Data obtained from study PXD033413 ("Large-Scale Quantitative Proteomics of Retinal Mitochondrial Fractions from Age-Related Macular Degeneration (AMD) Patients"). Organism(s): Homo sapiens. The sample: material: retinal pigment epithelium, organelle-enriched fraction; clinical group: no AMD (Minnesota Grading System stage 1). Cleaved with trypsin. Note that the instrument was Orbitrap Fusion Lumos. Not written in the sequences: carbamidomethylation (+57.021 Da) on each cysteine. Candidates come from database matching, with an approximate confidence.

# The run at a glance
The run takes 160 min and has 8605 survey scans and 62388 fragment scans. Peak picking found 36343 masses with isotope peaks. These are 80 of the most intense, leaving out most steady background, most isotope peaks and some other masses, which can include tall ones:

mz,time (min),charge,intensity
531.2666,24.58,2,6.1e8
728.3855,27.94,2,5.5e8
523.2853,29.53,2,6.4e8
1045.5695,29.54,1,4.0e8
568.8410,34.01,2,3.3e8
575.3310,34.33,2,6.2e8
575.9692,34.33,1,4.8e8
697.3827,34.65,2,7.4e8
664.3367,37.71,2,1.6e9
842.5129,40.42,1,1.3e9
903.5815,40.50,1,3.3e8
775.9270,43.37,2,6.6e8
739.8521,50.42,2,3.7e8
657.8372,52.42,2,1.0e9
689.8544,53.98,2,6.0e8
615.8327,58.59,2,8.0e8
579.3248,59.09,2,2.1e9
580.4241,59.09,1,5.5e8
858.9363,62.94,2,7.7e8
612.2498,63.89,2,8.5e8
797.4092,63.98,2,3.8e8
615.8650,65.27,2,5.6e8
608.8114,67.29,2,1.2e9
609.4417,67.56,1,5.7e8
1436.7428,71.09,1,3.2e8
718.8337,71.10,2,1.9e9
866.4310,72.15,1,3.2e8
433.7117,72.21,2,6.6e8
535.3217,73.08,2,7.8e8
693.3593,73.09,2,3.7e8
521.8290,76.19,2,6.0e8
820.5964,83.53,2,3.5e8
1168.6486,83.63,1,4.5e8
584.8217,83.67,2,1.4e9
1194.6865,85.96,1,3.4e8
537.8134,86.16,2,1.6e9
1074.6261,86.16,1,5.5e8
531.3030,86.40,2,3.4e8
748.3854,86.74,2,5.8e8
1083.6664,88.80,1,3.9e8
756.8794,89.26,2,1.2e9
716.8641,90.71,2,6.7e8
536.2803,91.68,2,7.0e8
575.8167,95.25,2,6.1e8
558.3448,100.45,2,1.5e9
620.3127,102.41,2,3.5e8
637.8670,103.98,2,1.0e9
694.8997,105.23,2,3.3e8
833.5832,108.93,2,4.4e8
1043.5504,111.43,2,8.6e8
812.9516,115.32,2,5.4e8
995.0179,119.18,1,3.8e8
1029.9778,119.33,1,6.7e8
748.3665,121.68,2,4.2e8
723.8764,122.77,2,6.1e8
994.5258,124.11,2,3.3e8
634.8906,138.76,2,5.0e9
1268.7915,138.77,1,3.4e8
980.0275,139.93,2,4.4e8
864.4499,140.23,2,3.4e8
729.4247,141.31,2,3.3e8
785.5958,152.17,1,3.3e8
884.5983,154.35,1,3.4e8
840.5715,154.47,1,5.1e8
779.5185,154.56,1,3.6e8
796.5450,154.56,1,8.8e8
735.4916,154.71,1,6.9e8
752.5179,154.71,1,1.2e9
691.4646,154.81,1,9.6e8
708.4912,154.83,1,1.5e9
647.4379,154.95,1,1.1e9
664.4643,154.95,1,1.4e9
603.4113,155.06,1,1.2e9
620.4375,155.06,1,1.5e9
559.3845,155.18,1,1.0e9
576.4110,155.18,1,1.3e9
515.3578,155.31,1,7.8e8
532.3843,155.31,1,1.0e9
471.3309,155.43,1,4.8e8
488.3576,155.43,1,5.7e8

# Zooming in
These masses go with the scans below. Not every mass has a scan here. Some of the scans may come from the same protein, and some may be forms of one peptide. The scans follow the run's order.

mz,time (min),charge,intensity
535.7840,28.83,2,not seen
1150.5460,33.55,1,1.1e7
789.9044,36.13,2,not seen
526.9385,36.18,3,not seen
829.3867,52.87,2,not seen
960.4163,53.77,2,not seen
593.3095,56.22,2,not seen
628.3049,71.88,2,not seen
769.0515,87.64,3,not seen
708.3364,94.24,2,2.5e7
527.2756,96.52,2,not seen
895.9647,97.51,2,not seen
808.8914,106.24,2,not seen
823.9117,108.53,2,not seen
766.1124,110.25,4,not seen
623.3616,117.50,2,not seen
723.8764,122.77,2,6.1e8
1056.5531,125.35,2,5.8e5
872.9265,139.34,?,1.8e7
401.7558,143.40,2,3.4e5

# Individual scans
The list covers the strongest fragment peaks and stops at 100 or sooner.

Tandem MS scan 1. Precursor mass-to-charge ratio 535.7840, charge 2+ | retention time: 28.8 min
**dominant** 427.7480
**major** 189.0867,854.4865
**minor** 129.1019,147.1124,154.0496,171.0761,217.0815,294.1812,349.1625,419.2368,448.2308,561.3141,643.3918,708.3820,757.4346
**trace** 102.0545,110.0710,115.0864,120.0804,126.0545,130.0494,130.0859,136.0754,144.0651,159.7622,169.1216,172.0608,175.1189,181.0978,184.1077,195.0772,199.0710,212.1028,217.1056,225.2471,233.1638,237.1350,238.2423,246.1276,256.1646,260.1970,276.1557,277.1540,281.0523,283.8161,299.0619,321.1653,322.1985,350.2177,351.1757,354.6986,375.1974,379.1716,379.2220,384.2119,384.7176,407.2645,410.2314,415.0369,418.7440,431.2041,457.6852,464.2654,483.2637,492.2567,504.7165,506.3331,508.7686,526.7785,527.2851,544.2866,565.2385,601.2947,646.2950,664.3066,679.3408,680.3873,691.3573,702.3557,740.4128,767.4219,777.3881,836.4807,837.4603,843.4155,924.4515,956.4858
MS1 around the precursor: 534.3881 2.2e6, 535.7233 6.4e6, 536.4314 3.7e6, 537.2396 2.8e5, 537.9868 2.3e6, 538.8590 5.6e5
Rank 1: SEPNHVIFK
Certainty: 99%
Next best: none close
From: S-arrestin (SAG, P10523)
Peak annotations: y(1) +K at 147.1124, y(2) +F at 294.1812, y(3) +I at 407.2645, y(4) +V at 506.3331, y(5) +H at 643.3918, y(5)²⁺ at 322.1985, y(6) +N at 757.4346, y(6)²⁺ at 379.2220, y(7) +P at 854.4865, y(7)²⁺ at 427.7480, b(2) +SE at 217.0815, b(5) +PNH at 565.2385, b(6) +V at 664.3066, b(7) +I at 777.3881, b(8) +F at 924.4515, y(1)-H2O at 129.1019, y(1)-NH3 at 130.0859, y(2)-NH3 at 277.1540, y(6)-NH3 at 740.4128, y(7)-NH3 at 837.4603, y(7)-NH3²⁺ at 419.2368, y(8)-H2O²⁺ at 483.2637, b(2)-H2O at 199.0710, b(6)-H2O at 646.2950, a(2) at 189.0867, precursor-H2O²⁺ at 526.7785, int. PN-CO at 184.1077, int. PN at 212.1028, int. HV at 237.1350, int. PNH at 349.1625, int. HVI at 350.2177, int. NHV at 351.1757, int. PNHV at 448.2308, int. PNHVI at 561.3141, int. PNHVIF at 708.3820, imm(E) at 102.0545, imm(H) at 110.0710, imm(F) at 120.0804, precursor-H2O²⁺ iso1 at 527.2851

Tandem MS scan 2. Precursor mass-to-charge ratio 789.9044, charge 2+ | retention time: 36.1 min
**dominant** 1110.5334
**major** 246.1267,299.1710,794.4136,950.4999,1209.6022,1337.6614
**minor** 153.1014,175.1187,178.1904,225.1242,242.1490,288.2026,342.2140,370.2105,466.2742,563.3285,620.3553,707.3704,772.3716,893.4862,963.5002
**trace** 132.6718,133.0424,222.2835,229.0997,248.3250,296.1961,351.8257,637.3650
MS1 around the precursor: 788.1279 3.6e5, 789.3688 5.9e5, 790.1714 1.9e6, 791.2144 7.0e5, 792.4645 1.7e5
Rank 1: LQGAVCGVSSGPPPPR
Certainty: 99%
Next best: none close
From: C-type mannose receptor 2 (MRC2, Q9UBG0)
Peak annotations: y(1) +R at 175.1187, y(4) +PPP at 466.2742, y(5) +P at 563.3285, y(6) +G at 620.3553, y(8) +SS at 794.4136, y(9) +V at 893.4862, y(10) +G at 950.4999, y(11) +C at 1110.5334, y(12) +V at 1209.6022, y(14) +GA at 1337.6614, b(2) +LQ at 242.1490, b(3) +G at 299.1710, b(4) +A at 370.2105, b(2)-NH3 at 225.1242, a(4) at 342.2140, imm(C(cam)) at 133.0424

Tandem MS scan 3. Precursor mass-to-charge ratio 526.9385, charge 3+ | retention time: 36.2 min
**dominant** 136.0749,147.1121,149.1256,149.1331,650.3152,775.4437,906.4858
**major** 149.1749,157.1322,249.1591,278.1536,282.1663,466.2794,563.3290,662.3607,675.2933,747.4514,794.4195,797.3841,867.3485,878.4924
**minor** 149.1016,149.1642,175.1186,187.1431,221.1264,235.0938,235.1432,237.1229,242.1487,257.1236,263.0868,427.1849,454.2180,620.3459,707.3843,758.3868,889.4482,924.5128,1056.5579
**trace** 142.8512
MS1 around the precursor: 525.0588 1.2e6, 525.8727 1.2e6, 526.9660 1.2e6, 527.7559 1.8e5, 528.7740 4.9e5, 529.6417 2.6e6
The same neutral mass as scan 2, at another charge and at about the same time. Recurring here: that scan's b(2), y(1), y(4), y(5), y(6) and y(8).
Rank 1: LQGAVCGVSSGPPPPR
Certainty: 90%
Next best: none close
From: C-type mannose receptor 2 (MRC2, Q9UBG0)
Peak annotations: y(1) +R at 175.1186, y(4) +PPP at 466.2794, y(5) +P at 563.3290, y(5)²⁺ at 282.1663, y(6) +G at 620.3459, y(7) +S at 707.3843, y(8) +S at 794.4195, b(2) +LQ at 242.1487

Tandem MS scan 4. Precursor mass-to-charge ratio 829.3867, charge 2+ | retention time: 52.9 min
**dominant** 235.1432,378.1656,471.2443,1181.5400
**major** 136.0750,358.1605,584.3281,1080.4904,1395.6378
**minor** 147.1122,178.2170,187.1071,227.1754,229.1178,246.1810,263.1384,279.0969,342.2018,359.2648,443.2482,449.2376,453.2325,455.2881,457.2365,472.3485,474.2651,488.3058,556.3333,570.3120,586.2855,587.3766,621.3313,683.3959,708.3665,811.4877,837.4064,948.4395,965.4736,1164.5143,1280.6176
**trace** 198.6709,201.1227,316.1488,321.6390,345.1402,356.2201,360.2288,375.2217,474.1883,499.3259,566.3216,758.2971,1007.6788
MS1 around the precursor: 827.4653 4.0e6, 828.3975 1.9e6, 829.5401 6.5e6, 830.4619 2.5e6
Rank 1: VYDVTDQESFNNVK
Certainty: 99%
Next best: none close
From: Ras-related protein Rab-1A (RAB1A, P62820)
Peak annotations: y(1) +K at 147.1122, y(2) +V at 246.1810, y(3) +N at 360.2288, y(4) +N at 474.2651, y(5) +F at 621.3313, y(6) +S at 708.3665, y(7) +E at 837.4064, y(8) +Q at 965.4736, y(9) +D at 1080.4904, y(10) +T at 1181.5400, y(11) +V at 1280.6176, y(12) +D at 1395.6378, b(2) +VY at 263.1384, b(3) +D at 378.1656, y(4)-NH3 at 457.2365, y(8)-NH3 at 948.4395, y(10)-NH3 at 1164.5143, a(2) at 235.1432, int. VT at 201.1227, int. YD at 279.0969, int. DVT at 316.1488, int. TDQ at 345.1402, imm(Y) at 136.0750

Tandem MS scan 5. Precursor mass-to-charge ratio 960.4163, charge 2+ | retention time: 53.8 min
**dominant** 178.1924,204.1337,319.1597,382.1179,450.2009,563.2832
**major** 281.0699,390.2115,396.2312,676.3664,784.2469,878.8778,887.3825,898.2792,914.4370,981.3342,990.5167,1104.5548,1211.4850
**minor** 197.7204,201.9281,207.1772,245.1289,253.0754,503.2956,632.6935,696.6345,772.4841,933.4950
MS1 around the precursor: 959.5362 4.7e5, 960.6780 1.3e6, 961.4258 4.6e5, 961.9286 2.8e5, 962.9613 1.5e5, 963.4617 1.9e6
Rank 1: no peptide assigned

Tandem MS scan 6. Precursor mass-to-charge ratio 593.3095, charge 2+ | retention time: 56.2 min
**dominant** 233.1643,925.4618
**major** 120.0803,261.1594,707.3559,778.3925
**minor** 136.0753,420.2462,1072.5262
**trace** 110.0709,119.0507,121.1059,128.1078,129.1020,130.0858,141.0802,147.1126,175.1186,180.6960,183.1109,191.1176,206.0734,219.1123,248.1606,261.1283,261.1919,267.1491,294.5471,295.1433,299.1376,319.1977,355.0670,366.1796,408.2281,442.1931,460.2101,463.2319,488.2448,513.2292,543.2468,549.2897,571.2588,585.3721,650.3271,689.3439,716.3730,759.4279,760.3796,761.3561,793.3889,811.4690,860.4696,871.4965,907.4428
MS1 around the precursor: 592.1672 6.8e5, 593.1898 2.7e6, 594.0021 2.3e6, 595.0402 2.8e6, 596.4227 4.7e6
Rank 1: IFFAGTETATK
Certainty: 99%
Next best: none close
From: Amine oxidase [flavin-containing] A (MAOA, P21397)
Peak annotations: y(1) +K at 147.1126, y(2) +T at 248.1606, y(3) +A at 319.1977, y(4) +T at 420.2462, y(5) +E at 549.2897, y(6) +T at 650.3271, y(7) +G at 707.3559, y(8) +A at 778.3925, y(9) +F at 925.4618, y(9)²⁺ at 463.2319, y(10) +F at 1072.5262, b(2) +IF at 261.1594, b(3) +F at 408.2281, y(1)-H2O at 129.1020, y(1)-NH3 at 130.0858, y(7)-H2O at 689.3439, y(8)-H2O at 760.3796, y(9)-H2O at 907.4428, a(2) at 233.1643, int. FA-CO at 191.1176, int. FA at 219.1123, int. FF-CO at 267.1491, int. FF at 295.1433, int. FFA at 366.1796, imm(F) at 120.0803

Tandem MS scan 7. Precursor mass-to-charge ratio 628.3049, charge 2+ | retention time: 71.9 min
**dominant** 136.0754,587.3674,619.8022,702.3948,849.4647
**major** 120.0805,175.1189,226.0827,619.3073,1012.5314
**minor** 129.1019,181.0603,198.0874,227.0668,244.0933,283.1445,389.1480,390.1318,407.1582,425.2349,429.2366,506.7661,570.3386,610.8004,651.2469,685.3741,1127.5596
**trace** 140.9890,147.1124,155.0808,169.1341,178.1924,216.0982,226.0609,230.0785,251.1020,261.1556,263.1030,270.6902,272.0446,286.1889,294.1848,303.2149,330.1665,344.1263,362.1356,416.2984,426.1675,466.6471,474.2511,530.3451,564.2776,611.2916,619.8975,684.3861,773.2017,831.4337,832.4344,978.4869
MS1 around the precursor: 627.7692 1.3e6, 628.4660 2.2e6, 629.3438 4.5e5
Rank 1: no confident match

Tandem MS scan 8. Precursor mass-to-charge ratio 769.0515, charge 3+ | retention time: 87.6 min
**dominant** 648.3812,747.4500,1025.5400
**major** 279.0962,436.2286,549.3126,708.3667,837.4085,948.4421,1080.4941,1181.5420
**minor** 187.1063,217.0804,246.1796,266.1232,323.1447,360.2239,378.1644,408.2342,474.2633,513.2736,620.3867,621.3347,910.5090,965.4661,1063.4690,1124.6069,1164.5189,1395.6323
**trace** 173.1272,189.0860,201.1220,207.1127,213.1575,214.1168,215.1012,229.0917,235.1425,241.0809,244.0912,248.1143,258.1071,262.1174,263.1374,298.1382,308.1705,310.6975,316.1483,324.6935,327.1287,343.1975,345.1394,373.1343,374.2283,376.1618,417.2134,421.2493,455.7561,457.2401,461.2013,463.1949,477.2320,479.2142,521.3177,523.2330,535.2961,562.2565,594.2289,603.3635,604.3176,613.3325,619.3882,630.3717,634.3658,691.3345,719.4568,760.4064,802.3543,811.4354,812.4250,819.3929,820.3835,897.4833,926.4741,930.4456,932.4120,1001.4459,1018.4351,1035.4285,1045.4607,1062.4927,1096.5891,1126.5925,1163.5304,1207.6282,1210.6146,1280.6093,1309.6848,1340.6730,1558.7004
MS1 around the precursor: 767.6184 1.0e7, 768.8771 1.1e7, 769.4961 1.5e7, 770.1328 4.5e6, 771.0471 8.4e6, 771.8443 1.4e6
Against scan 4, this peptide measures about 647.37 Da heavier. The peaks in common include that scan's y(5), y(6), y(7), y(8), y(9), y(10), y(11) and y(12). Moved by the same mass: scan 4's b(2) to 910.5090 (b(9) here), b(3) to 1025.5400 (b(10) here).
Rank 1: GAHGIIVVYDVTDQESFNNVK
Certainty: 99%
Next best: none close
From: Ras-related protein Rab-1A (RAB1A, P62820)
Peak annotations: y(2) +VK at 246.1796, y(3) +N at 360.2239, y(4) +N at 474.2633, y(5) +F at 621.3347, y(6) +S at 708.3667, y(7) +E at 837.4085, y(8) +Q at 965.4661, y(9) +D at 1080.4941, y(10) +T at 1181.5420, y(11) +V at 1280.6093, y(12) +D at 1395.6323, y(13) +Y at 1558.7004, b(3) +GAH at 266.1232, b(4) +G at 323.1447, b(5) +I at 436.2286, b(6) +I at 549.3126, b(7) +V at 648.3812, b(7)²⁺ at 324.6935, b(8) +V at 747.4500, b(8)²⁺ at 374.2283, b(9) +Y at 910.5090, b(9)²⁺ at 455.7561, b(10) +D at 1025.5400, b(10)²⁺ at 513.2736, b(11) +V at 1124.6069, b(12)²⁺ +T at 613.3325, b(13) +D at 1340.6730, y(3)-NH3 at 343.1975, y(4)-NH3 at 457.2401, y(6)-NH3 at 691.3345, y(7)-H2O at 819.3929, y(7)-NH3 at 820.3835, y(8)-NH3 at 948.4421, y(9)-NH3 at 1063.4690, y(10)-H2O at 1163.5304, y(10)-NH3 at 1164.5189, b(3)-H2O at 248.1143, b(7)-H2O at 630.3717, a(5) at 408.2342, a(6) at 521.3177, a(7) at 620.3867, a(8) at 719.4568, int. VT-CO at 173.1272, int. DV-CO at 187.1063, int. TD-CO at 189.0860, int. VT at 201.1220, int. IV at 213.1575, int. NV at 214.1168, int. DV at 215.1012, int. TD at 217.0804, int. NN at 229.0917, int. VY-CO at 235.1425, int. DQ at 244.0912, int. QE at 258.1071, int. FN at 262.1174, int. VY at 263.1374, int. YD at 279.0962, int. DVT-H2O at 298.1382, int. HGI at 308.1705, int. DVT at 316.1483, int. TDQ-H2O at 327.1287, int. TDQ at 345.1394, int. DQE at 373.1343, int. FNN at 376.1618, int. VYD at 378.1644, int. SFNN at 463.1949, int. VVYD at 477.2320, int. YDVT at 479.2142

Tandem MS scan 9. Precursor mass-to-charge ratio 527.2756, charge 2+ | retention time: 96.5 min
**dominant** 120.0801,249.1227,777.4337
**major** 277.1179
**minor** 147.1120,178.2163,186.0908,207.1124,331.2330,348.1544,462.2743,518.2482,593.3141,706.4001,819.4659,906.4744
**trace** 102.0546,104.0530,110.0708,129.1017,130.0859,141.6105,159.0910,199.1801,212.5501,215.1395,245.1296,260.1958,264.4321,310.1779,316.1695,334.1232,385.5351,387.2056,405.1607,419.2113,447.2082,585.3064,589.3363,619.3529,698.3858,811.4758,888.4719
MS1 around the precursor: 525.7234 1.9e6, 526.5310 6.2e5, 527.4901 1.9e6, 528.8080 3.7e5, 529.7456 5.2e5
Rank 1: FEAIMMALK
Certainty: 99%
Next best: none close
From: BTB/POZ domain-containing protein KCTD4 (KCTD4, Q8WVF5)
Peak annotations: y(1) +K at 147.1120, y(2) +L at 260.1958, y(3) +A at 331.2330, y(4) +M at 462.2743, y(5) +M at 593.3141, y(6) +I at 706.4001, y(7) +A at 777.4337, y(8) +E at 906.4744, b(2) +FE at 277.1179, b(3) +A at 348.1544, y(1)-H2O at 129.1017, y(1)-NH3 at 130.0859, y(8)-H2O at 888.4719, a(2) at 249.1227, int. IM at 245.1296, int. AIM at 316.1695, int. MMA at 334.1232, int. AIMM at 447.2082, imm(E) at 102.0546, imm(M) at 104.0530, imm(F) at 120.0801

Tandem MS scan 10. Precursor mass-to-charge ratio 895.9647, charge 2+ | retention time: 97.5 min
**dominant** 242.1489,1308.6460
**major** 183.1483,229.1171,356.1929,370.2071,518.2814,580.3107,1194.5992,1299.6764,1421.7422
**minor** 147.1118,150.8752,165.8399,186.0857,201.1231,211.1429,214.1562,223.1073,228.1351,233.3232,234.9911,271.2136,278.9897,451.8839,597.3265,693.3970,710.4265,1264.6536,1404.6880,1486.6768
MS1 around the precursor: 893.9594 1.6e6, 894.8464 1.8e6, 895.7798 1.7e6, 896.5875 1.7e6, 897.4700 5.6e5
Rank 1: IQQLNSNFSQLLEEK
Certainty: 90%
Next best: none close
From: Golgin subfamily B member 1 (GOLGB1, Q14789)
Peak annotations: y(1) +K at 147.1118, y(4) +LEE at 518.2814, y(10) at 1194.5992, y(11) +N at 1308.6460, y(12) +L at 1421.7422, b(2) +IQ at 242.1489, b(3) +Q at 370.2071, b(5) +LN at 597.3265, y(12)-NH3 at 1404.6880, b(5)-NH3 at 580.3107, a(2) at 214.1562, int. LN at 228.1351, int. QLN at 356.1929

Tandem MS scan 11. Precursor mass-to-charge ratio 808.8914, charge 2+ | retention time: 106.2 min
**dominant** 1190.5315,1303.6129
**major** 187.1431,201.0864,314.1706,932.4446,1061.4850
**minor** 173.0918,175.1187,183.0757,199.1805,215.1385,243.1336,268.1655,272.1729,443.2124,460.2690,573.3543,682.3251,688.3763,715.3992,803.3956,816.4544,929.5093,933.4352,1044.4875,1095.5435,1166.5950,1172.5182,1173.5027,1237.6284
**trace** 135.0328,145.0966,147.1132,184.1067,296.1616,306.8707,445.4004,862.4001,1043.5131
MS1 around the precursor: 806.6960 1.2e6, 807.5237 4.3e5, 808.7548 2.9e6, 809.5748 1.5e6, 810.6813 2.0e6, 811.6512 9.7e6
Rank 1: EAILEEEDDLWVR
Certainty: 99%
Next best: none close
From: Syntaxin-binding protein 3 (STXBP3, O00186)
Peak annotations: y(1) +R at 175.1187, y(3) +WV at 460.2690, y(4) +L at 573.3543, y(5) +D at 688.3763, y(6) +D at 803.3956, y(7) +E at 932.4446, y(8) +E at 1061.4850, y(9) +E at 1190.5315, y(10) +L at 1303.6129, b(2) +EA at 201.0864, b(3) +I at 314.1706, y(9)-H2O at 1172.5182, y(9)-NH3 at 1173.5027, b(2)-H2O at 183.0757, b(3)-H2O at 296.1616, a(2) at 173.0918, int. LE-CO at 215.1385, int. LE at 243.1336

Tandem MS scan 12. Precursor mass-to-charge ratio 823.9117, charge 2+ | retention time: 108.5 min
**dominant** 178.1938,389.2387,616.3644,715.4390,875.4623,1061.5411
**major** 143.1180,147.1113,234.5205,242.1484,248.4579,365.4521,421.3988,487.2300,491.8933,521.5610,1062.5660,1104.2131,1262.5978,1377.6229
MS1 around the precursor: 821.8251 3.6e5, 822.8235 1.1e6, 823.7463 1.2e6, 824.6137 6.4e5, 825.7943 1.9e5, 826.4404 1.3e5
Rank 1: GLVDSNWCVGAVLEK
Certainty: 99%
Next best: none close
From: Mitochondrial import receptor subunit TOM40B (TOMM40L, Q969M1)
Peak annotations: y(1) +K at 147.1113, y(3) +LE at 389.2387, y(6) +GAV at 616.3644, y(7) +V at 715.4390, y(8) +C at 875.4623, y(9) +W at 1061.5411, y(11) +SN at 1262.5978, y(12) +D at 1377.6229, a(2) at 143.1180

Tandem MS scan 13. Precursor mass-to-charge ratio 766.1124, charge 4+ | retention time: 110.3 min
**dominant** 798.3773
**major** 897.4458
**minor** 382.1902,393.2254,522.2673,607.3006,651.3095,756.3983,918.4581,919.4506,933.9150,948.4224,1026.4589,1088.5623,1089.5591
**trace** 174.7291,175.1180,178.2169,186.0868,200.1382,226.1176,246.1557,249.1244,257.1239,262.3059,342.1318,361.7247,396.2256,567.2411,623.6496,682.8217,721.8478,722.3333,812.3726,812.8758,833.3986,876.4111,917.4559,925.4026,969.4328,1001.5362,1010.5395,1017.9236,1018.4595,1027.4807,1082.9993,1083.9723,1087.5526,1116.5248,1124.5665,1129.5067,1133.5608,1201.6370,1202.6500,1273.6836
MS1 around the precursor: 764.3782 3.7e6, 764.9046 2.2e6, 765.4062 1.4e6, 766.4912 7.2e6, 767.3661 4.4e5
Rank 1: LMHPQPEDPAKESYQDANLVFEEFAR
Certainty: 99%
Next best: none close
From: S-arrestin (SAG, P10523)
Peak annotations: y(1) +R at 175.1180, y(2) +A at 246.1557, y(3) +F at 393.2254, y(4) +E at 522.2673, y(5) +E at 651.3095, y(6) +F at 798.3773, y(7) +V at 897.4458, y(8) +L at 1010.5395, y(9) +N at 1124.5665, b(3) +LMH at 382.1902, b(5) +PQ at 607.3006, b(7) +PE at 833.3986, b(8) +D at 948.4224, b(10) +PA at 1116.5248, b(14)²⁺ at 812.3726, b(15)²⁺ +Q at 876.4111, b(16)²⁺ +D at 933.9150, b(17)²⁺ +A at 969.4328, b(18)²⁺ +N at 1026.4589, b(19)²⁺ +L at 1082.9993, b(19)³⁺ at 722.3333, b(9)-H2O at 1027.4807, b(13)-H2O²⁺ at 721.8478, b(16)-NH3²⁺ at 925.4026, int. AN at 186.0868, int. AK at 200.1382, int. PQ at 226.1176, int. PED at 342.1318, int. PQPED at 567.2411, b(14)²⁺ iso1 at 812.8758

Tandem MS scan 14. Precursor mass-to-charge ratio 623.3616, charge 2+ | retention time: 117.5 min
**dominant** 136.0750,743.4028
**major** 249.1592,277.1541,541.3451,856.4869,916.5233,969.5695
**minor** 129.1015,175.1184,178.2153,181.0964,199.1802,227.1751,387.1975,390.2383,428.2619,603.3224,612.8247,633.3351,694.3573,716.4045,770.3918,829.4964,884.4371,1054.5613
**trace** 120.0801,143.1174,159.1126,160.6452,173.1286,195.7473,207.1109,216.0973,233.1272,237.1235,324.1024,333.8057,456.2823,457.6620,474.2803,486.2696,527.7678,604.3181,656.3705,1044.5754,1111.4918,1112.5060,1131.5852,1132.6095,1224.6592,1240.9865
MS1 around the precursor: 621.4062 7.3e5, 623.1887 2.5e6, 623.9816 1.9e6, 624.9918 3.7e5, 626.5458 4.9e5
Rank 1: YLLLSDLPGVR
Certainty: 99%
Next best: none close
From: ATP synthase subunit s, mitochondrial (DMAC2L, Q99766)
Peak annotations: y(1) +R at 175.1184, y(4) +PGV at 428.2619, y(5) +L at 541.3451, y(6) +D at 656.3705, y(7) +S at 743.4028, y(8) +L at 856.4869, y(9) +L at 969.5695, b(2) +YL at 277.1541, b(3) +L at 390.2383, a(2) at 249.1592, int. LL-CO at 199.1802, int. LL at 227.1751, imm(Y) at 136.0750
Looks chimeric with: YCGKPYTYAYGLGLNHFVPDR [z=4] - b(2) at 324.1024, y(3) at 387.1975, y(4) at 486.2696, y(5) at 633.3351, y(6) at 770.3918, y(7) at 884.4371

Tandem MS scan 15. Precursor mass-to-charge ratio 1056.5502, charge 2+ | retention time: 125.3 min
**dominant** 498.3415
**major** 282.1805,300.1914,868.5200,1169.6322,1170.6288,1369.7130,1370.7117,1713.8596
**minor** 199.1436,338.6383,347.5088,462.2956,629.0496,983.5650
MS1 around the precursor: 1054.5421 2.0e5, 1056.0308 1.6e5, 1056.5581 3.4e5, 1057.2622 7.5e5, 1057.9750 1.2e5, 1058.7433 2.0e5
Rank 1: VVTVSQEAEWDQIEPLLR
Certainty: 90%
Next best: none close
From: Exonuclease 3'-5' domain-containing protein 2 (EXD2, Q9NVH0)
Peak annotations: y(4) at 498.3415, y(7) +QIE at 868.5200, y(8) +D at 983.5650, y(9) +W at 1169.6322, y(11) +AE at 1369.7130, y(14) +SQE at 1713.8596, b(2) +VV at 199.1436, b(3) +T at 300.1914, b(3)-H2O at 282.1805, y(9) iso1 at 1170.6288, y(11) iso1 at 1370.7117

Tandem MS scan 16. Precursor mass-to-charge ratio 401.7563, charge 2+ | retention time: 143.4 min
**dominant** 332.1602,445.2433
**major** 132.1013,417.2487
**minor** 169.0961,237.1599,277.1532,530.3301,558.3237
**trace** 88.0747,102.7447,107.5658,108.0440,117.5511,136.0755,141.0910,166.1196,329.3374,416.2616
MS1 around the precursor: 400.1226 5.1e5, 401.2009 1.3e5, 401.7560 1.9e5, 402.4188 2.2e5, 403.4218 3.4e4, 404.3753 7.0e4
Rank 1: FIPSLLI
Certainty: 90%
Next best: FLPSLLL - 5%
From: H(+)/Cl(-) exchange transporter 7 (CLCN7, P51798) (or a close relative)
Peak annotations, taking the likeliest candidate: y(1) +I at 132.1013, b(4) at 445.2433, b(5) +L at 558.3237, a(4) at 417.2487, a(5) at 530.3301

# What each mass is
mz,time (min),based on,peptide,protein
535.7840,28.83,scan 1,SEPNHVIFK,SAG
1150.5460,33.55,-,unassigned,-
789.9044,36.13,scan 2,LQGAVCGVSSGPPPPR,MRC2
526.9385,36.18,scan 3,LQGAVCGVSSGPPPPR,MRC2
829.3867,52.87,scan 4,VYDVTDQESFNNVK,RAB1A
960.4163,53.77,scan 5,unassigned,-
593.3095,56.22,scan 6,IFFAGTETATK,MAOA
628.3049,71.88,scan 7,unassigned,-
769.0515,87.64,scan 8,GAHGIIVVYDVTDQESFNNVK,RAB1A
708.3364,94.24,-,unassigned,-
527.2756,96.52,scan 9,FEAIMMALK,KCTD4
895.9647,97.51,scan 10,IQQLNSNFSQLLEEK,GOLGB1
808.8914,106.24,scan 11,EAILEEEDDLWVR,STXBP3
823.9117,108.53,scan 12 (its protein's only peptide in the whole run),GLVDSNWCVGAVLEK,TOMM40L (rests on one peptide)
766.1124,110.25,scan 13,LMHPQPEDPAKESYQDANLVFEEFAR,SAG
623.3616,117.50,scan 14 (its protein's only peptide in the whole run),YLLLSDLPGVR,DMAC2L (rests on one peptide)
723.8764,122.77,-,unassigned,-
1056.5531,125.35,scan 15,VVTVSQEAEWDQIEPLLR,EXD2
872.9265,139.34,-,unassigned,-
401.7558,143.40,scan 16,FIPSLLI,CLCN7 (or a close relative)

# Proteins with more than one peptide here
- Scans 1 and 13: 2 peptides of S-arrestin (SAG, P10523). These scans cover residues 10-18 and 359-384 of its 405 residues.
- Scans 4 and 8: 2 peptides of Ras-related protein Rab-1A (RAB1A, P62820). These scans cover residues 83-103 of its 205 residues.